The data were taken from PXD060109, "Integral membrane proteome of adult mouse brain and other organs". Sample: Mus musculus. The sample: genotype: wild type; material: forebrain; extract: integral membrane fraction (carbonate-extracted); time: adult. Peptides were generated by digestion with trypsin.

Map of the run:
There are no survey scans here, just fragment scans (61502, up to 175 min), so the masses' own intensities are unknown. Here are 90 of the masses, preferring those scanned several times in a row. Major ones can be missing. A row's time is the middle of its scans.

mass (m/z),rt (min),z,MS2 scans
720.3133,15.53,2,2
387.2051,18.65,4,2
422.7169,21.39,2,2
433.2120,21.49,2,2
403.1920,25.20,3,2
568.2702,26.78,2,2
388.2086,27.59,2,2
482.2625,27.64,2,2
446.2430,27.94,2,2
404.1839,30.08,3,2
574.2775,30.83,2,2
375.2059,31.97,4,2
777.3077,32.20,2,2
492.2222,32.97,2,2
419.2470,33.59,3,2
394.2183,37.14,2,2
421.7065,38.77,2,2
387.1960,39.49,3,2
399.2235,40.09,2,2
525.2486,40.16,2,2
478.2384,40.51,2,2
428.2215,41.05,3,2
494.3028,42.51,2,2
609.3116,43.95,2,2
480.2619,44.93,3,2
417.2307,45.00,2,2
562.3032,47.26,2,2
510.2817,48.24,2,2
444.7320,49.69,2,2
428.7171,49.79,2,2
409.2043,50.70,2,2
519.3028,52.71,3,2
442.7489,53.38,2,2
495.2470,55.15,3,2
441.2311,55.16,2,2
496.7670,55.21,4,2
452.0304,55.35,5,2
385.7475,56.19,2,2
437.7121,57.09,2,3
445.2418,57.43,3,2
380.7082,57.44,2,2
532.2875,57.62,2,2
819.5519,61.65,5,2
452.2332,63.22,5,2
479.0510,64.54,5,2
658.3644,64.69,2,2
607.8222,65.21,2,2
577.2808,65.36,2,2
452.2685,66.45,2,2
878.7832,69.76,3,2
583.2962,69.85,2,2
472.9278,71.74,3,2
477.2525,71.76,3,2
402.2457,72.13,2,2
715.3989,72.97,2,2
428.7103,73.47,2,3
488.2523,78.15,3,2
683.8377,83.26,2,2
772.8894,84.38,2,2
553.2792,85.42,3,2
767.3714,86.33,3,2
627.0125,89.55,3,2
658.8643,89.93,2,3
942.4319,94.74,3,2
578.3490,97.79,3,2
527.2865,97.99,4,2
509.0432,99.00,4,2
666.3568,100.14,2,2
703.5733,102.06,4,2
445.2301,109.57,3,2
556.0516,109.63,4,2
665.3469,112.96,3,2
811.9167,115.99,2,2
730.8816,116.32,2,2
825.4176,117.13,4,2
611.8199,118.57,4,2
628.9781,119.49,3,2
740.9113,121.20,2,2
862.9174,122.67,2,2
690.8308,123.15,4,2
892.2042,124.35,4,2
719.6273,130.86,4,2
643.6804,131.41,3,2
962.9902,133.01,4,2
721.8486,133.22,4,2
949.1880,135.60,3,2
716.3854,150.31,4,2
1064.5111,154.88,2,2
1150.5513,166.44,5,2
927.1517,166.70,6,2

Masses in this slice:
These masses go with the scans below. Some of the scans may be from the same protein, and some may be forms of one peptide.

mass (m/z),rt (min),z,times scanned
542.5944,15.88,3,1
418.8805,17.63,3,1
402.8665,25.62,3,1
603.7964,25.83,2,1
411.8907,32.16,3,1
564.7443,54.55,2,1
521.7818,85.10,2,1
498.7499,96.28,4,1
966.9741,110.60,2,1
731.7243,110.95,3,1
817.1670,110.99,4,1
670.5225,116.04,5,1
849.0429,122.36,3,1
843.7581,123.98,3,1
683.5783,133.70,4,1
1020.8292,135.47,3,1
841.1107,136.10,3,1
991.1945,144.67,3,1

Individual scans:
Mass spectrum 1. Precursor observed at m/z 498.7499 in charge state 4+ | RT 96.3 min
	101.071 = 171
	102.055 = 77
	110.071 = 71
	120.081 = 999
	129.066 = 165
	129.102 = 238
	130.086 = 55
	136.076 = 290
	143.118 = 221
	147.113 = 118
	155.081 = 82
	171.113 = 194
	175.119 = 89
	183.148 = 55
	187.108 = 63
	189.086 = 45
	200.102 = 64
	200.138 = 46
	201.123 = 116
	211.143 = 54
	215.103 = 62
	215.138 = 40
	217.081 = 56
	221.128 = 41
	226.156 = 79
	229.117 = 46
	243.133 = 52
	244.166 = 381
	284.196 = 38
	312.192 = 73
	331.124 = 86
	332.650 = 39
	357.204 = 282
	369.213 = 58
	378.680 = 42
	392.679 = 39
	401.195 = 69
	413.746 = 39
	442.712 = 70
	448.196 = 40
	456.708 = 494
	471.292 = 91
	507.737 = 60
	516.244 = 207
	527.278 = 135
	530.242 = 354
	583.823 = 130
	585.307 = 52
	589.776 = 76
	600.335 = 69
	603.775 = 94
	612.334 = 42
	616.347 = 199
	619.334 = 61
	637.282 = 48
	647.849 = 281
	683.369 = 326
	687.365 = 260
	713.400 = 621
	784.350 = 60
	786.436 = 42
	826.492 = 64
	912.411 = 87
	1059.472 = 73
First choice: FTHNHFQFFVSENLPK
Posterior probability: 0.99
Source protein: Protocadherin 9 (Pcdh9, F8VPK8)
Fragment annotation:
101.071 Q immonium
102.055 E immonium
110.071 H immonium
120.081 F immonium
129.102 y1-H2O
130.086 y1-NH3
147.113 y1
221.128 a2
226.156 y2-H2O
244.166 y2
331.124 SEN internal
392.679 b6++
448.196 b7-NH3++
456.708 b7++
471.292 y4
530.242 b8++
600.335 y5
603.775 b9++
637.282 b5
687.365 y6
784.350 b6
786.436 y7
912.411 b7
1059.472 b8

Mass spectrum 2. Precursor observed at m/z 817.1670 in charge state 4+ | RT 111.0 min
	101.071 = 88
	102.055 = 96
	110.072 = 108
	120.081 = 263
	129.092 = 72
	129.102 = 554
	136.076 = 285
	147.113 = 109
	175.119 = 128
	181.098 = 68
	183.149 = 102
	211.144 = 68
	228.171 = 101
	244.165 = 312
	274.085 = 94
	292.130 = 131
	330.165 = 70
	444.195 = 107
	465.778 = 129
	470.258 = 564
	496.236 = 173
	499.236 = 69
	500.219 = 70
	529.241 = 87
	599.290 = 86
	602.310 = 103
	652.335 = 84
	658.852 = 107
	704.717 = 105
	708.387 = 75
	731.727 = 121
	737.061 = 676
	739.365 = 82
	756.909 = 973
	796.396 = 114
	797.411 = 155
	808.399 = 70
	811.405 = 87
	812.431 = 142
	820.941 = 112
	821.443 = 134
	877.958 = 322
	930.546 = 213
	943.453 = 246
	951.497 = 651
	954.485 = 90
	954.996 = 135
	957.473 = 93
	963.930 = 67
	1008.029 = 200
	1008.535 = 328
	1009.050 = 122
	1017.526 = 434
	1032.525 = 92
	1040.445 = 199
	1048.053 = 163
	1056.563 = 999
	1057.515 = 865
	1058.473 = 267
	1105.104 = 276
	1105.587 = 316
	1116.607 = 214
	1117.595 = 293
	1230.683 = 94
First choice: VKLEDENDNPPIFNQPVIELSVSENNRR
Posterior probability: 0.90
Source protein: Protocadherin 9 (Pcdh9, F8VPK8)
Fragment annotation:
101.071 Q immonium
102.055 E immonium
120.081 F immonium
175.119 y1
211.144 b2-NH3
228.171 b2
330.165 ELS internal
529.241 b9++
602.310 y10++
658.852 y11++
704.717 y18+++
708.387 y12++
737.061 y19+++
756.909 y13++
812.431 y14-NH3++
820.941 y14++
821.443 y14++ M+1
877.958 y15++
943.453 b8
951.497 y16++
1008.029 y17++
1008.535 y17++ M+1
1040.445 b9-NH3
1048.053 y18-NH3++
1056.563 y18++
1105.104 y19++

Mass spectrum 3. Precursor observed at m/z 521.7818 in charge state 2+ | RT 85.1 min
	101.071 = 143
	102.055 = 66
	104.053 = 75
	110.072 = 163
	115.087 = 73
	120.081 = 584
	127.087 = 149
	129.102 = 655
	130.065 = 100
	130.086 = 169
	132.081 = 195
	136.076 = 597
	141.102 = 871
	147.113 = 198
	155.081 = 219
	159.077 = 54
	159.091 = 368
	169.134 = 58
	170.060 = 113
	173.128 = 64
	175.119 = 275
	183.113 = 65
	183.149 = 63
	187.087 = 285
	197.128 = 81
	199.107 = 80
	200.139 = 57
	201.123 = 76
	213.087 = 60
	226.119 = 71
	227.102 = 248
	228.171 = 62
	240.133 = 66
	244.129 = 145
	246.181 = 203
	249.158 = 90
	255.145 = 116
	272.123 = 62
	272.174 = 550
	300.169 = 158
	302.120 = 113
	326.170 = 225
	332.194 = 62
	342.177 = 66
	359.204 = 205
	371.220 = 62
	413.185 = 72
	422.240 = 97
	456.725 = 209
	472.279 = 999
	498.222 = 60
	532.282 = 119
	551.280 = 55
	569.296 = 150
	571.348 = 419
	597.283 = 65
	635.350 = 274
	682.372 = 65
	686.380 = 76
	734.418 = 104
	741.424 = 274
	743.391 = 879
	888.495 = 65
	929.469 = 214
First choice: LWGDVPEVK
Posterior probability: 0.99
Source protein: SH3 and multiple ankyrin repeat domains protein 2 (Shank2, Q80Z38)
Fragment annotation:
102.055 E immonium
129.102 y1-H2O
130.086 y1-NH3
147.113 y1
159.091 W immonium
228.171 y2-H2O
246.181 y2
272.123 GDV internal
272.174 a2
300.169 b2
326.170 VPE internal
456.725 y8-NH3++
472.279 y4
571.348 y5
686.380 y6
743.391 y7
929.469 y8

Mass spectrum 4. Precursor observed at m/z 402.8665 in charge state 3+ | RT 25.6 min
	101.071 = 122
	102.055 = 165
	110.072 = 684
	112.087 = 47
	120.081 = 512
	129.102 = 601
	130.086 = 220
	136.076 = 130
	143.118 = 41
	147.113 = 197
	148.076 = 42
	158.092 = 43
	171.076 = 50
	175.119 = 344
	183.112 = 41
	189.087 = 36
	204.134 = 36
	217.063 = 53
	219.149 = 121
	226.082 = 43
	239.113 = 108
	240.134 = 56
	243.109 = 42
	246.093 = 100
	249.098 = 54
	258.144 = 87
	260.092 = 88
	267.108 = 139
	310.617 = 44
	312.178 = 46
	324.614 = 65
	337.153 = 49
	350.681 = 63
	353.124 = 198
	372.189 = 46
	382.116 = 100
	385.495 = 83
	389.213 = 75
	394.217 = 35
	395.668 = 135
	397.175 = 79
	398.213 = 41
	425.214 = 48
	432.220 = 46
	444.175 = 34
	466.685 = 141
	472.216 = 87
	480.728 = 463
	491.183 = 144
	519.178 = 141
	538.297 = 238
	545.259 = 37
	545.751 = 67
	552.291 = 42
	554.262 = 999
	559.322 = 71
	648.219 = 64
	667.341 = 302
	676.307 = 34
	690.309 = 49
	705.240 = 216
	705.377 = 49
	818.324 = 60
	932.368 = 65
First choice: VFNREEQER
Posterior probability: 0.98
Source protein: Protocadherin 9 (Pcdh9, F8VPK8)
Fragment annotation:
101.071 Q immonium
102.055 E immonium
112.087 R-NH3 immonium
120.081 F immonium
158.092 y1-NH3
175.119 y1
219.149 a2
432.220 y3
472.216 y7-NH3++
480.728 y7++
545.259 y8-H2O++
545.751 y8-NH3++
554.262 y8++
690.309 y5

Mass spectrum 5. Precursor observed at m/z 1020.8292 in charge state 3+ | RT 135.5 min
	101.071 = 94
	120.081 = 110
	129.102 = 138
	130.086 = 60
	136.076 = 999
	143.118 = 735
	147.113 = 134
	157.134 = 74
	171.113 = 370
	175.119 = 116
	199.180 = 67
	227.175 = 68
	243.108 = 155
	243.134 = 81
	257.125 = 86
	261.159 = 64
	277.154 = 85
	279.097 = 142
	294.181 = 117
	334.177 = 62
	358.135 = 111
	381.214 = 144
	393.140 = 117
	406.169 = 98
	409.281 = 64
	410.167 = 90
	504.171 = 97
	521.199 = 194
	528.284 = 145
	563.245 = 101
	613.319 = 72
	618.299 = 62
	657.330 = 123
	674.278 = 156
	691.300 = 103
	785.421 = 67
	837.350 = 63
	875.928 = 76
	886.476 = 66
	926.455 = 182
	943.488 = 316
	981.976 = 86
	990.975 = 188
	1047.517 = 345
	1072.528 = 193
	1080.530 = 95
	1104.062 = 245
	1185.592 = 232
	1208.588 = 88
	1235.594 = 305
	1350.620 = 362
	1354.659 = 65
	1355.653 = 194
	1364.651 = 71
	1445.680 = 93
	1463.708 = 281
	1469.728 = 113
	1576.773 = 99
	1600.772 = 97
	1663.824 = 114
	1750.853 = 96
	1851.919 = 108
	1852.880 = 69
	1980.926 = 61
First choice: AVYDNQYLLETSSLLDYEGTKEFSFK
Posterior probability: 0.99
Source protein: Protocadherin 9 (Pcdh9, F8VPK8)
Fragment annotation:
101.071 Q immonium
120.081 F immonium
129.102 y1-H2O
130.086 y1-NH3
136.076 Y immonium
143.118 a2
147.113 y1
171.113 b2
199.180 LL-CO internal
227.175 LL internal
243.108 NQ internal
243.134 LE internal
277.154 y2-NH3
279.097 YD internal
294.181 y2
334.177 b3
358.135 DNQ internal
381.214 y3
393.140 YDN internal
406.169 NQY internal
521.199 YDNQ internal
528.284 y4
563.245 b5
618.299 y10++
657.330 y5
674.278 b6-NH3
691.300 b6
785.421 y6
837.350 b7-NH3
875.928 y15++
886.476 y7
926.455 y16++
943.488 y8
981.976 y17-H2O++
990.975 y17++
1047.517 y18++
1072.528 y9
1080.530 b9
1104.062 y19++
1185.592 y20++
1235.594 y10
1350.620 y11
1355.653 y23-NH3++
1445.680 y24++
1463.708 y12
1576.773 y13
1663.824 y14
1750.853 y15
1851.919 y16
1980.926 y17

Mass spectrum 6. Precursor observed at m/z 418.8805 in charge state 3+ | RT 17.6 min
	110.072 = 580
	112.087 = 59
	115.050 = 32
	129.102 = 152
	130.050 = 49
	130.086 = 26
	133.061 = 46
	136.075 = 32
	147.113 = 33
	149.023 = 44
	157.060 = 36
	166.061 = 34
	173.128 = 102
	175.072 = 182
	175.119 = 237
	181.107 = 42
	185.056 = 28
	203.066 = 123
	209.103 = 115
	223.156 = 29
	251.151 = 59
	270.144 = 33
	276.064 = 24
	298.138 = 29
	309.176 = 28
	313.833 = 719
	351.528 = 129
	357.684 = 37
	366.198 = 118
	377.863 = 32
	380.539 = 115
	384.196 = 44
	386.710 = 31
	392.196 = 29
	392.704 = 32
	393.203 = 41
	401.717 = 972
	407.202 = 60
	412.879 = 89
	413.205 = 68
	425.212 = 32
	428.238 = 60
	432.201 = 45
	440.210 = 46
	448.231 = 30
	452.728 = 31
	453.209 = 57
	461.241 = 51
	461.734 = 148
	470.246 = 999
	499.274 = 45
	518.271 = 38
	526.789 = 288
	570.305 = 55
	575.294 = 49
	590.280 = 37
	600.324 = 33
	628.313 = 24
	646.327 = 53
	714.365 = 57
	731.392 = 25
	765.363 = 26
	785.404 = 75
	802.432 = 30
First choice: DSLHANTANRR
Posterior probability: 0.99
Source protein: Voltage-dependent calcium channel gamma-2 subunit (Cacng2, O88602)
Fragment annotation:
110.072 H immonium
112.087 R-NH3 immonium
175.072 a2
175.119 y1
181.107 HA-CO internal
185.056 b2-H2O
203.066 b2
209.103 HA internal
223.156 LH-CO internal
251.151 LH internal
298.138 b3-H2O
309.176 y5++
313.833 y8+++
351.528 y9+++
357.684 y6-NH3++
366.198 y6++
380.539 y10+++
393.203 y7-NH3++
401.717 y7++
412.879 parent-H2O+++
413.205 parent-NH3+++
425.212 a4
428.238 y3-NH3
453.209 b4
461.241 y8-H2O++
461.734 y8-NH3++
470.246 y8++
499.274 y4-NH3
518.271 y9-NH3++
526.789 y9++
570.305 y10++
600.324 y5-NH3
714.365 y6-NH3
731.392 y6
785.404 y7-NH3
802.432 y7

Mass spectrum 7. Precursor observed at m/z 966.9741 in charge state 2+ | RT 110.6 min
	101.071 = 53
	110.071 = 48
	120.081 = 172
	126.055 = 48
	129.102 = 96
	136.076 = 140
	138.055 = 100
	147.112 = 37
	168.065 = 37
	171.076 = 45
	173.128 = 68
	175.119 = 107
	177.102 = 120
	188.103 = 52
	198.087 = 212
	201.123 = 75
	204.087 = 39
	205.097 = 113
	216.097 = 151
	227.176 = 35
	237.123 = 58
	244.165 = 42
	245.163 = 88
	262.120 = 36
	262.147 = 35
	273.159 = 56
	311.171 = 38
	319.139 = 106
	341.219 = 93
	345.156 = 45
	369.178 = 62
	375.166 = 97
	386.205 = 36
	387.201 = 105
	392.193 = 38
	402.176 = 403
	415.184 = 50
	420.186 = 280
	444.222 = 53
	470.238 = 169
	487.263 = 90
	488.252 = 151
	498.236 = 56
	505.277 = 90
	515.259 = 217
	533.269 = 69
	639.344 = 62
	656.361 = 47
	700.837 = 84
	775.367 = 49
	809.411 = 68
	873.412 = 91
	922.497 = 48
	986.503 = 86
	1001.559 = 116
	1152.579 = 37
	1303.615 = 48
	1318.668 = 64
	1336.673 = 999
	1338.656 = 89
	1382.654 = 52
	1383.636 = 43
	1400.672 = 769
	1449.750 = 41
First choice: GFNTLPSTEISM[+15.9949]YTLSR
Posterior probability: 0.99
Source protein: Voltage-dependent calcium channel gamma-2 subunit (Cacng2, O88602)
Fragment annotation:
120.081 F immonium
136.076 Y immonium
173.128 IS-CO internal
175.119 y1
177.102 a2
188.103 NT-CO internal
198.087 NT-H2O internal
201.123 IS internal
205.097 b2
216.097 NT internal
262.120 FN internal
262.147 y2
319.139 b3
392.193 a4
402.176 b4-H2O
415.184 PSTE internal
420.186 b4
505.277 a5
515.259 b5-H2O
533.269 b5
639.344 y5
700.837 y12++
809.411 y7-CH4SO
873.412 y7
922.497 y8-CH4SO
986.503 y8
1152.579 y10-CH4SO
1303.615 y11
1336.673 y12-CH4SO
1382.654 y12-H2O
1383.636 y12-NH3
1400.672 y12
1449.750 y13-CH4SO

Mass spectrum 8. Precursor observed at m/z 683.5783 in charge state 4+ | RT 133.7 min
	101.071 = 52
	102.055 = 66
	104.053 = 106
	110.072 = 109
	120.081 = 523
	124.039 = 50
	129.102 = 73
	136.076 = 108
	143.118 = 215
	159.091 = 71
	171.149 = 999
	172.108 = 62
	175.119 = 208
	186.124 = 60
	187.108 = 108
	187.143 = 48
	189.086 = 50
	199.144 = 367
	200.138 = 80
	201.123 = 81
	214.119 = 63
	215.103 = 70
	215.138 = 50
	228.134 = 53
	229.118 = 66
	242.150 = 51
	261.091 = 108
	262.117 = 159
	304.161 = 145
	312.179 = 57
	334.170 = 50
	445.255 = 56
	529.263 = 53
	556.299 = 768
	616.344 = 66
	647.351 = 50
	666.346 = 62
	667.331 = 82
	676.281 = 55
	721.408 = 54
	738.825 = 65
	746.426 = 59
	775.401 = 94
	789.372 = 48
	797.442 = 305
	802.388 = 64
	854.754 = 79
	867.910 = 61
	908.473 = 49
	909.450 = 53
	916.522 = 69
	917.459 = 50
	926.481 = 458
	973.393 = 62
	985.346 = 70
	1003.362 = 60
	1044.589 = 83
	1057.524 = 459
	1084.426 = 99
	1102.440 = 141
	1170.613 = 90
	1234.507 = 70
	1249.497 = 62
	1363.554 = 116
First choice: VVESGDQDHSFVFNIMEIQPFHR
Posterior probability: 0.90
Source protein: Semaphorin-7A (Sema7a, Q9QUR8)
Fragment annotation:
101.071 Q immonium
102.055 E immonium
104.053 M immonium
110.072 H immonium
120.081 F immonium
171.149 a2
175.119 y1
199.144 b2
200.138 NI-CO internal
201.123 VE-CO internal
228.134 NI internal
229.118 VE internal
242.150 IQ internal
261.091 ME internal
262.117 FN internal
312.179 y2
334.170 y5-NH3++
529.263 y8++
556.299 y4
667.331 y5-NH3
797.442 y6
908.473 y7-H2O
909.450 y7-NH3
926.481 y7
1057.524 y8
1170.613 y9

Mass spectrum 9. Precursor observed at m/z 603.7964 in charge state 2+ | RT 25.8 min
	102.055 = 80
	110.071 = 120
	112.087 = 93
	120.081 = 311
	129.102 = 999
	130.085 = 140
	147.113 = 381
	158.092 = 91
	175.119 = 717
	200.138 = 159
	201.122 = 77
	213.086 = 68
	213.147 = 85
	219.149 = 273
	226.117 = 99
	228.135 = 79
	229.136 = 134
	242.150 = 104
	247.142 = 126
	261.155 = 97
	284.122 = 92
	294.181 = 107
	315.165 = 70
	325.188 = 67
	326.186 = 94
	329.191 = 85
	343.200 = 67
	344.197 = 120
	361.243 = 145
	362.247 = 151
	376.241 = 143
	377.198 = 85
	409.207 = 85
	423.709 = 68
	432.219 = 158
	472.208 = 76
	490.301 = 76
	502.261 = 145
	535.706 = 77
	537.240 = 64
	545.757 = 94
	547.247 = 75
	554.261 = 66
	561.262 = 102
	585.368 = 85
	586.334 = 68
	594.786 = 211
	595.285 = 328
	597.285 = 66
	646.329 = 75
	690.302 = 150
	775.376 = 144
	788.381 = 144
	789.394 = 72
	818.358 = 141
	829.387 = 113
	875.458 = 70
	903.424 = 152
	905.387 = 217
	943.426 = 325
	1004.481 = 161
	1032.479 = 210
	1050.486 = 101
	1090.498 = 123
The same neutral mass as scan 4, in a different charge state and at about the same time. The peaks in common include that scan's y1, y3, y5 and y8++.
First choice: VFNREEQER
Posterior probability: 0.99
Source protein: Protocadherin 9 (Pcdh9, F8VPK8)
Fragment annotation:
102.055 E immonium
112.087 R-NH3 immonium
120.081 F immonium
158.092 y1-NH3
175.119 y1
219.149 a2
229.136 b2-H2O
247.142 b2
423.709 y6++
432.219 y3
472.208 y7-NH3++
545.757 y8-NH3++
554.261 y8++
561.262 y4
594.786 parent-H2O++
595.285 parent-NH3++
646.329 b5
690.302 y5
775.376 b6
829.387 y6-NH3
903.424 b7
943.426 y7-NH3
1004.481 a8
1032.479 b8
1090.498 y8-NH3

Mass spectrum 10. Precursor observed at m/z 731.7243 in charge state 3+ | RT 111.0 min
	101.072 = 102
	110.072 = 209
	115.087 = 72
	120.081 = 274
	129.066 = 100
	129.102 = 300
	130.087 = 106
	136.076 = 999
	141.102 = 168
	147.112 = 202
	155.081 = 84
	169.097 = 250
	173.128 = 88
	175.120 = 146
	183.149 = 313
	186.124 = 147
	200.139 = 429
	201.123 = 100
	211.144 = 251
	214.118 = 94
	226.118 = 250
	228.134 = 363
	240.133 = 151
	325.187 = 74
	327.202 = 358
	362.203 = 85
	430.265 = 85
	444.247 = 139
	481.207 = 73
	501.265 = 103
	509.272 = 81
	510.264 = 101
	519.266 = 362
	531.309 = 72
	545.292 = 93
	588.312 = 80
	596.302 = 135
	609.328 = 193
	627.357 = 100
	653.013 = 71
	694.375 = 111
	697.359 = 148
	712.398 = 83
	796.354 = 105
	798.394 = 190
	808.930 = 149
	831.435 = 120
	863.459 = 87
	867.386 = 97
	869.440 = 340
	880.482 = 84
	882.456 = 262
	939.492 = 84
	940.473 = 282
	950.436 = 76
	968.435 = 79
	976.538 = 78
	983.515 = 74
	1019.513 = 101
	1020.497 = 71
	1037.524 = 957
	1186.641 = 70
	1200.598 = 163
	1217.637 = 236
First choice: NLVLTNGPALYPAATTSFSQK
Posterior probability: 0.99
Source protein: Protein FAM163B (Fam163b, Q8BUM6)
Fragment annotation:
101.072 Q immonium
120.081 F immonium
129.102 y1-H2O
130.087 y1-NH3
136.076 Y immonium
141.102 PA-CO internal
147.112 y1
155.081 GP internal
169.097 PA internal
200.139 a2
226.118 GPA internal
228.134 b2
240.133 PAA internal
327.202 b3
362.203 y3
509.272 y4
510.264 y10-H2O++
519.266 y10++
596.302 y5
712.398 b7
798.394 y7
863.459 b9-NH3
869.440 y8
880.482 b9
940.473 y9
976.538 b10-NH3
983.515 y19++
1019.513 y10-H2O
1020.497 y10-NH3
1037.524 y10
1200.598 y11

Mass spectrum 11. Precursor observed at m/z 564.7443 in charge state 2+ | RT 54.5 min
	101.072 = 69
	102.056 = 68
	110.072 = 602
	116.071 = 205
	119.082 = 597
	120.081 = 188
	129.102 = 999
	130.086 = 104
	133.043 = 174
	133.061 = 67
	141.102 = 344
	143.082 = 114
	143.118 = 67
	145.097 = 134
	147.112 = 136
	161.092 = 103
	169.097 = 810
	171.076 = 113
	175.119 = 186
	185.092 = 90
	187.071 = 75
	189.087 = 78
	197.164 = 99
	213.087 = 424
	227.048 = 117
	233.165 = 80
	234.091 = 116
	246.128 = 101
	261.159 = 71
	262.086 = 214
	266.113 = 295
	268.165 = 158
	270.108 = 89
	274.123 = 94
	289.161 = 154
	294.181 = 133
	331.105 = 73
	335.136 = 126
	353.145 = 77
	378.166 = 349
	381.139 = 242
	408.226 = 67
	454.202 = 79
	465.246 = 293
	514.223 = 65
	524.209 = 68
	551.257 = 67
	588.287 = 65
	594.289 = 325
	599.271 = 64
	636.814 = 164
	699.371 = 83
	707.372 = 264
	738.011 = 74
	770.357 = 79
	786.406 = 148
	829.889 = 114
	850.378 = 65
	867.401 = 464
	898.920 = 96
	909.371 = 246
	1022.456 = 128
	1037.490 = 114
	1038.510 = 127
First choice: TC[+57.0215]C[+57.0215]LEGNFK
Posterior probability: 0.99
Source protein: Voltage-dependent calcium channel gamma-2 subunit (Cacng2, O88602)
Fragment annotation:
102.056 E immonium
120.081 F immonium
129.102 y1-H2O
130.086 y1-NH3
133.043 C(cam) immonium
147.112 y1
234.091 a2
262.086 b2
294.181 y2
408.226 y3
465.246 y4
514.223 y8++
594.289 y5
707.372 y6
850.378 y7-NH3
867.401 y7

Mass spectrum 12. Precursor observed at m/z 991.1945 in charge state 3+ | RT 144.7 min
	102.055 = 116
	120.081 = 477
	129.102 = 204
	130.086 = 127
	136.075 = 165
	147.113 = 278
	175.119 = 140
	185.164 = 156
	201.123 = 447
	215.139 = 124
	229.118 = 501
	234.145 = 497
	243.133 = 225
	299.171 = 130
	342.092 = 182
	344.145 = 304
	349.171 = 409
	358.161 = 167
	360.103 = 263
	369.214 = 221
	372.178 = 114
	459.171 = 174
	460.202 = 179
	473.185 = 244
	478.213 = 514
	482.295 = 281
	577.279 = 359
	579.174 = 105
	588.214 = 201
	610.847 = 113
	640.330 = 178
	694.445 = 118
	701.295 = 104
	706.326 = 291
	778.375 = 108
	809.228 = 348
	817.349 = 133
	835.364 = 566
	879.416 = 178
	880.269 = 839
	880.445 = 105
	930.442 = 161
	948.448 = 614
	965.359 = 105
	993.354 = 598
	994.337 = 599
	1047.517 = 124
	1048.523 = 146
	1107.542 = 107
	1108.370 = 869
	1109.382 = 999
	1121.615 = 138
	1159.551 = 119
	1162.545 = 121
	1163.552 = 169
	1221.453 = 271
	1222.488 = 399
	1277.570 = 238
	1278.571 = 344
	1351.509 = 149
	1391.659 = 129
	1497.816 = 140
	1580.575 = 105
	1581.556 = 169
First choice: LVPLSAIPGSVVAEVFAVDIDTGM[+15.9949]NAELK
Posterior probability: 0.60
Source protein: Protocadherin 9 (Pcdh9, F8VPK8), if the peptide is right
Fragment annotation:
102.055 E immonium
120.081 F immonium
129.102 y1-H2O
130.086 y1-NH3
147.113 y1
185.164 a2
694.445 b7
778.375 y7
879.416 y8
1107.542 y10

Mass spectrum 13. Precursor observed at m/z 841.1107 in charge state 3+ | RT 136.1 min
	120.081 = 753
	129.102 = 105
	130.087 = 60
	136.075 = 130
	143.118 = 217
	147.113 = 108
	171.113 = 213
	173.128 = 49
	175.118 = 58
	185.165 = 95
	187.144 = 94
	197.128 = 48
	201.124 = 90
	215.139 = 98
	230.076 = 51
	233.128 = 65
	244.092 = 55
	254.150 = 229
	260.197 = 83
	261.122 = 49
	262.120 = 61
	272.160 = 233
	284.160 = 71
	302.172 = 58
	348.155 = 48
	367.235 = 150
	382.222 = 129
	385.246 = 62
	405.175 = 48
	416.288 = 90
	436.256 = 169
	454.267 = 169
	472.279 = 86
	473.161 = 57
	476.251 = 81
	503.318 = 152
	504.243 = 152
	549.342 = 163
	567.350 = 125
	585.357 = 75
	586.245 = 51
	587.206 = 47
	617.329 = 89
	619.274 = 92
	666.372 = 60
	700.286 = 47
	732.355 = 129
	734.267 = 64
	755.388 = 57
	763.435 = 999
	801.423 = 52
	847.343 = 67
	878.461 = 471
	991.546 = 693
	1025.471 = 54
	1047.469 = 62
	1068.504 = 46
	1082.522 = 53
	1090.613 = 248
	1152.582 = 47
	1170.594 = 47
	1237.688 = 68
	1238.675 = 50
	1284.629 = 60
First choice: AVTLSILNDNENFVLDPYSGVIK
Posterior probability: 0.99
Source protein: Protocadherin 9 (Pcdh9, F8VPK8)
Fragment annotation:
120.081 F immonium
129.102 y1-H2O
130.087 y1-NH3
136.075 Y immonium
143.118 a2
147.113 y1
171.113 b2
173.128 VT-CO internal
187.144 TL-CO internal
197.128 TL-H2O internal
201.124 VT internal
215.139 TL internal
230.076 ND internal
233.128 PY-CO internal
244.092 NE internal
254.150 b3-H2O
260.197 y2
261.122 PY internal
262.120 NF internal
272.160 b3
284.160 TLS-H2O internal
302.172 TLS internal
348.155 PYS internal
367.235 b4-H2O
382.222 y7++
385.246 b4
405.175 PYSG internal
416.288 y4
454.267 b5-H2O
472.279 b5
473.161 NDNE internal
503.318 y5
504.243 PYSGV internal
567.350 b6-H2O
585.357 b6
617.329 PYSGVI internal
666.372 y6
763.435 y7
878.461 y8
991.546 y9
1090.613 y10
1152.582 b11-H2O
1170.594 b11
1237.688 y11
1284.629 b12

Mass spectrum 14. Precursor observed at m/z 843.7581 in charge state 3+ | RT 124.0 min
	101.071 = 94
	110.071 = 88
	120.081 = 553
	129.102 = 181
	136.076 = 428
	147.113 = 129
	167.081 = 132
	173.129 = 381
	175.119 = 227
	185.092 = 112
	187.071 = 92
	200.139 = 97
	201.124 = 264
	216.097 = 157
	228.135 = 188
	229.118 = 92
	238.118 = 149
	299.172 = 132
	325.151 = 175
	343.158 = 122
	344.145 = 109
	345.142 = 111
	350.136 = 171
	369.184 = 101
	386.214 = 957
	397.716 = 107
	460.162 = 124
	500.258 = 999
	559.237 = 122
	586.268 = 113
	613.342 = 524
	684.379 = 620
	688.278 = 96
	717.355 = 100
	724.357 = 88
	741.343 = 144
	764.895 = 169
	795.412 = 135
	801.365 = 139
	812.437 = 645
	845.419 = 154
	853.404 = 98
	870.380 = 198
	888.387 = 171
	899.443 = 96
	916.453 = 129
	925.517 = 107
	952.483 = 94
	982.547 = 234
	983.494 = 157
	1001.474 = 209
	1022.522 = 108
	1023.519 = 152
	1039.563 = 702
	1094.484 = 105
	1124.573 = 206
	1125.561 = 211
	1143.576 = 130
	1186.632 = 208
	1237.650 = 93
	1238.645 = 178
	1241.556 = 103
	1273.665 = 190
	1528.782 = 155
First choice: SISQEDVELPSASFGGLQALNPNR
Posterior probability: 0.99
Source protein: Protein FAM163B (Fam163b, Q8BUM6)
Fragment annotation:
101.071 Q immonium
120.081 F immonium
167.081 PS-H2O internal
173.129 a2
175.119 y1
185.092 PS internal
200.139 LN-CO internal
201.124 b2
216.097 SQ internal
228.135 LN internal
229.118 VE internal
299.172 GLQ internal
343.158 PSAS internal
344.145 EDV internal
345.142 SQE internal
369.184 y3-NH3
386.214 y3
500.258 y4
613.342 y5
684.379 y6
741.343 b7-H2O
764.895 y15++
795.412 y7-NH3
812.437 y7
870.380 b8-H2O
888.387 b8
925.517 y8
982.547 y9
1001.474 b9
1039.563 y10
1186.632 y11
1273.665 y12
1528.782 y15

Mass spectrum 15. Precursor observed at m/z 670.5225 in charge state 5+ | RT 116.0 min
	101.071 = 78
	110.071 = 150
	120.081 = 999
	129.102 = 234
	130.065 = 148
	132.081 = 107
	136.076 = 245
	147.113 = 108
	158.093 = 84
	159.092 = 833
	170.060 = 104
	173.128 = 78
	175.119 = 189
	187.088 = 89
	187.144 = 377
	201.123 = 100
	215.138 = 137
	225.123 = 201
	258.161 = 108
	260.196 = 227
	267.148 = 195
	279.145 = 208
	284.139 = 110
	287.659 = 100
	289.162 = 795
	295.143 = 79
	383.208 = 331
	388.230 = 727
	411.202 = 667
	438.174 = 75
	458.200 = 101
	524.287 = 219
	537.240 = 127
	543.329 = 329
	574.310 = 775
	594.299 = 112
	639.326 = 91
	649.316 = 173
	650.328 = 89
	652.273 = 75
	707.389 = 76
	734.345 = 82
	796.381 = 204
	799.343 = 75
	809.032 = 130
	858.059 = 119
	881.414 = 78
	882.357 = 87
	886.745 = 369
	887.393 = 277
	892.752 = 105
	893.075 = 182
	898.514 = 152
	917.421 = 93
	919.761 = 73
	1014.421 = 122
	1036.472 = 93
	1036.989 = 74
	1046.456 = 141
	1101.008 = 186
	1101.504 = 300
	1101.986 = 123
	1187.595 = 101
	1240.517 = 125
First choice: GQDHVDFSQPEPHTVLFHEPGSFSVWVGGR
Posterior probability: 0.90
Source protein: Semaphorin-7A (Sema7a, Q9QUR8)
Fragment annotation:
101.071 Q immonium
110.071 H immonium
120.081 F immonium
158.093 a2
159.092 W immonium
173.128 TV-CO internal
175.119 y1
201.123 TV internal
279.145 y5-NH3++
287.659 y5++
289.162 y3
388.230 y4
438.174 b4
537.240 b5
574.310 y5
639.326 y12++
652.273 b6
734.345 b19+++
799.343 b7
892.752 b24+++
1014.421 b9
1036.472 b18++
1101.008 b19++
1101.504 b19++ M+1
1240.517 b11

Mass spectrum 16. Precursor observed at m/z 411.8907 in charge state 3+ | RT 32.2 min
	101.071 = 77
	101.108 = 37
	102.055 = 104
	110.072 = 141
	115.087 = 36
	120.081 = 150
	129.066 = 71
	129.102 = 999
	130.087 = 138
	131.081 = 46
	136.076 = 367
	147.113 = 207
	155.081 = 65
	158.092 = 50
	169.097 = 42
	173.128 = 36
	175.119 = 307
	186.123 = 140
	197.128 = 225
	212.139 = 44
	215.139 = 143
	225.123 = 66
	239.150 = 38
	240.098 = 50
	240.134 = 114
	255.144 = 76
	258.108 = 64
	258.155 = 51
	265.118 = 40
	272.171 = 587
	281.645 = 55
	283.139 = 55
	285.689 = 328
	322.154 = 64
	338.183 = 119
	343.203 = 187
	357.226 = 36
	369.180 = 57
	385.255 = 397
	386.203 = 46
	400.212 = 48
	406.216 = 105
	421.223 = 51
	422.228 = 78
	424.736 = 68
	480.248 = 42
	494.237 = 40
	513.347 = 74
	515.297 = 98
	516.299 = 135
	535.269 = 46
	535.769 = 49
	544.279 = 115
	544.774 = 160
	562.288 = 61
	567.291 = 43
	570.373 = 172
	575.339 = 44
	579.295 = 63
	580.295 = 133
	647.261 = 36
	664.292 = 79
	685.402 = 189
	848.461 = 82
First choice: KQEYN[+0.9840]GKIPR
Posterior probability: 0.99
Source protein: Semaphorin-7A (Sema7a, Q9QUR8)
Fragment annotation:
101.071 Q immonium
101.108 a1
102.055 E immonium
120.081 b2-H2O++
136.076 Y immonium
158.092 y1-NH3
175.119 y1
186.123 GK internal
239.150 b2-H2O
240.098 QE-H2O internal
240.134 b2-NH3
255.144 y2-NH3
258.108 QE internal
272.171 y2
285.689 y5++
343.203 y6++
369.180 b3-NH3
385.255 y3
386.203 b3
406.216 parent-NH3+++
424.736 y7++
480.248 y8-H2O++
513.347 y4
544.279 y9-H2O++
544.774 y9-NH3++
570.373 y5
647.261 b5-NH3
664.292 b5
685.402 y6
848.461 y7

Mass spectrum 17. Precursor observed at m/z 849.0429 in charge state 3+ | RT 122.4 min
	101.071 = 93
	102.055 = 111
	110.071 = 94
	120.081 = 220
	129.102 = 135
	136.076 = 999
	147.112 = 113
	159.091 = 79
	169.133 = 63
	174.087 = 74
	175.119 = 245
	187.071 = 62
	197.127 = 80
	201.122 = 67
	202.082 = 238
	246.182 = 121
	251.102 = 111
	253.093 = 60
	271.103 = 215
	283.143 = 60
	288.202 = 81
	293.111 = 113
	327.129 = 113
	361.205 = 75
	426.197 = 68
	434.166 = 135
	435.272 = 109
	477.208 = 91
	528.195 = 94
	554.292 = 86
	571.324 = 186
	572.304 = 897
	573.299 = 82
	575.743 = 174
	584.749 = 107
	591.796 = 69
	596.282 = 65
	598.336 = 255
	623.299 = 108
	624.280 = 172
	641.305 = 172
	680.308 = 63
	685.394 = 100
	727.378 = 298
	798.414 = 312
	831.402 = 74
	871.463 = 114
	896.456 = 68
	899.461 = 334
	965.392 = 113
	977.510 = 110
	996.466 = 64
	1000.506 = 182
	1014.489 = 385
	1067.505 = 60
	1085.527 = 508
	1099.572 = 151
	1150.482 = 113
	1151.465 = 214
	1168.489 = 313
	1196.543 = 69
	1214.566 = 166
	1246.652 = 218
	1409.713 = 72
First choice: QIDHFPEDADYEADTAEYFLR
Posterior probability: 0.99
Source protein: Voltage-dependent calcium channel gamma-2 subunit (Cacng2, O88602)
Fragment annotation:
101.071 a1
102.055 E immonium
110.071 H immonium
120.081 F immonium
136.076 Y immonium
175.119 y1
187.071 DA internal
253.093 DH internal
288.202 y2
293.111 YE internal
435.272 y3
477.208 b4-NH3
528.195 PEDAD internal
575.743 b10-H2O++
584.749 b10++
598.336 y4
623.299 b5-H2O
624.280 b5-NH3
641.305 b5
680.308 y11-H2O++
727.378 y5
798.414 y6
899.461 y7
965.392 b8-NH3
1014.489 y8
1085.527 y9
1150.482 b10-H2O
1151.465 b10-NH3
1168.489 b10
1214.566 y10

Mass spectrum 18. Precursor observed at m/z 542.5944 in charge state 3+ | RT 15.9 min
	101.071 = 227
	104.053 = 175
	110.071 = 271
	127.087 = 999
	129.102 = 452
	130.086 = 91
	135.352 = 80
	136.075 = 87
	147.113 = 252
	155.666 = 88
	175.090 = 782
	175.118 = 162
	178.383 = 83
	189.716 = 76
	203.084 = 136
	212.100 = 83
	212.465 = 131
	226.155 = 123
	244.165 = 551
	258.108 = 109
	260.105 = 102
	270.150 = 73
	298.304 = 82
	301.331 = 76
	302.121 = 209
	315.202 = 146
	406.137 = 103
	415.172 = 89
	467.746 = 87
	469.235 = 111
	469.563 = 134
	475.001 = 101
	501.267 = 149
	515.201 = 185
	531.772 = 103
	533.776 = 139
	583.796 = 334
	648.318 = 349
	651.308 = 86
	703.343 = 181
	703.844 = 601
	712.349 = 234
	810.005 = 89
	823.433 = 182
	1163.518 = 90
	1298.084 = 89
First choice: AMQESQQGHKGEAPK
Posterior probability: 0.99
Source protein: SH3 and multiple ankyrin repeat domains protein 2 (Shank2, Q80Z38)
Fragment annotation:
101.071 Q immonium
104.053 M immonium
110.071 H immonium
129.102 y1-H2O
130.086 y1-NH3
147.113 y1
175.090 a2
203.084 b2
226.155 y2-H2O
244.165 y2
258.108 QE internal
260.105 MQ internal
315.202 y3
501.267 y5
531.772 y10-NH3++
583.796 y11++
648.318 y12++
703.343 y13-H2O++
712.349 y13++
823.433 y8

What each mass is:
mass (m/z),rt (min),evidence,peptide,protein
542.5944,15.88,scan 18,AMQESQQGHKGEAPK,Shank2
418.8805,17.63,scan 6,DSLHANTANRR,Cacng2
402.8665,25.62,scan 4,VFNREEQER,Pcdh9
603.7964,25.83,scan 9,VFNREEQER,Pcdh9
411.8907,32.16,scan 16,KQEYN[+0.9840]GKIPR,Sema7a
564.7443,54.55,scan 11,TC[+57.0215]C[+57.0215]LEGNFK,Cacng2
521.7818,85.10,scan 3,LWGDVPEVK,Shank2
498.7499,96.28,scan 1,FTHNHFQFFVSENLPK,Pcdh9
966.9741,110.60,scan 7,GFNTLPSTEISM[+15.9949]YTLSR,Cacng2
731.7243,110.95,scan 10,NLVLTNGPALYPAATTSFSQK,Fam163b
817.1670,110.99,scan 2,VKLEDENDNPPIFNQPVIELSVSENNRR,Pcdh9
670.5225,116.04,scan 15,GQDHVDFSQPEPHTVLFHEPGSFSVWVGGR,Sema7a
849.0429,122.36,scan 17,QIDHFPEDADYEADTAEYFLR,Cacng2
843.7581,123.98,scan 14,SISQEDVELPSASFGGLQALNPNR,Fam163b
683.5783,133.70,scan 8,VVESGDQDHSFVFNIMEIQPFHR,Sema7a
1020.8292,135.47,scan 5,AVYDNQYLLETSSLLDYEGTKEFSFK,Pcdh9
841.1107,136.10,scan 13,AVTLSILNDNENFVLDPYSGVIK,Pcdh9
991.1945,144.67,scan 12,LVPLSAIPGSVVAEVFAVDIDTGM[+15.9949]NAELK (uncertain),"Pcdh9, if the peptide is right"

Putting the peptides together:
- Scans 1, 2, 4, 5, 9 and 13: 5 peptides of Protocadherin 9 (Pcdh9, F8VPK8). These scans cover residues 413-438, 457-484, 529-537, 572-587 and 606-628 of its 1237 residues. Scan 12 may belong here too.
- Scans 3 and 18: 2 peptides of SH3 and multiple ankyrin repeat domains protein 2 (Shank2, Q80Z38). These scans cover residues 851-865 and 1229-1237 of its 1476 residues.
- Scans 6, 7, 11 and 17: 4 peptides of Voltage-dependent calcium channel gamma-2 subunit (Cacng2, O88602). These scans cover residues 66-74, 79-99, 259-275 and 309-319 of its 323 residues.
- Scans 8, 15 and 16: 3 peptides of Semaphorin-7A (Sema7a, Q9QUR8). These scans cover residues 60-89, 191-200 and 437-459 of its 664 residues.
- Scans 10 and 14: 2 peptides of Protein FAM163B (Fam163b, Q8BUM6). These scans cover residues 63-83 and 126-149 of its 167 residues.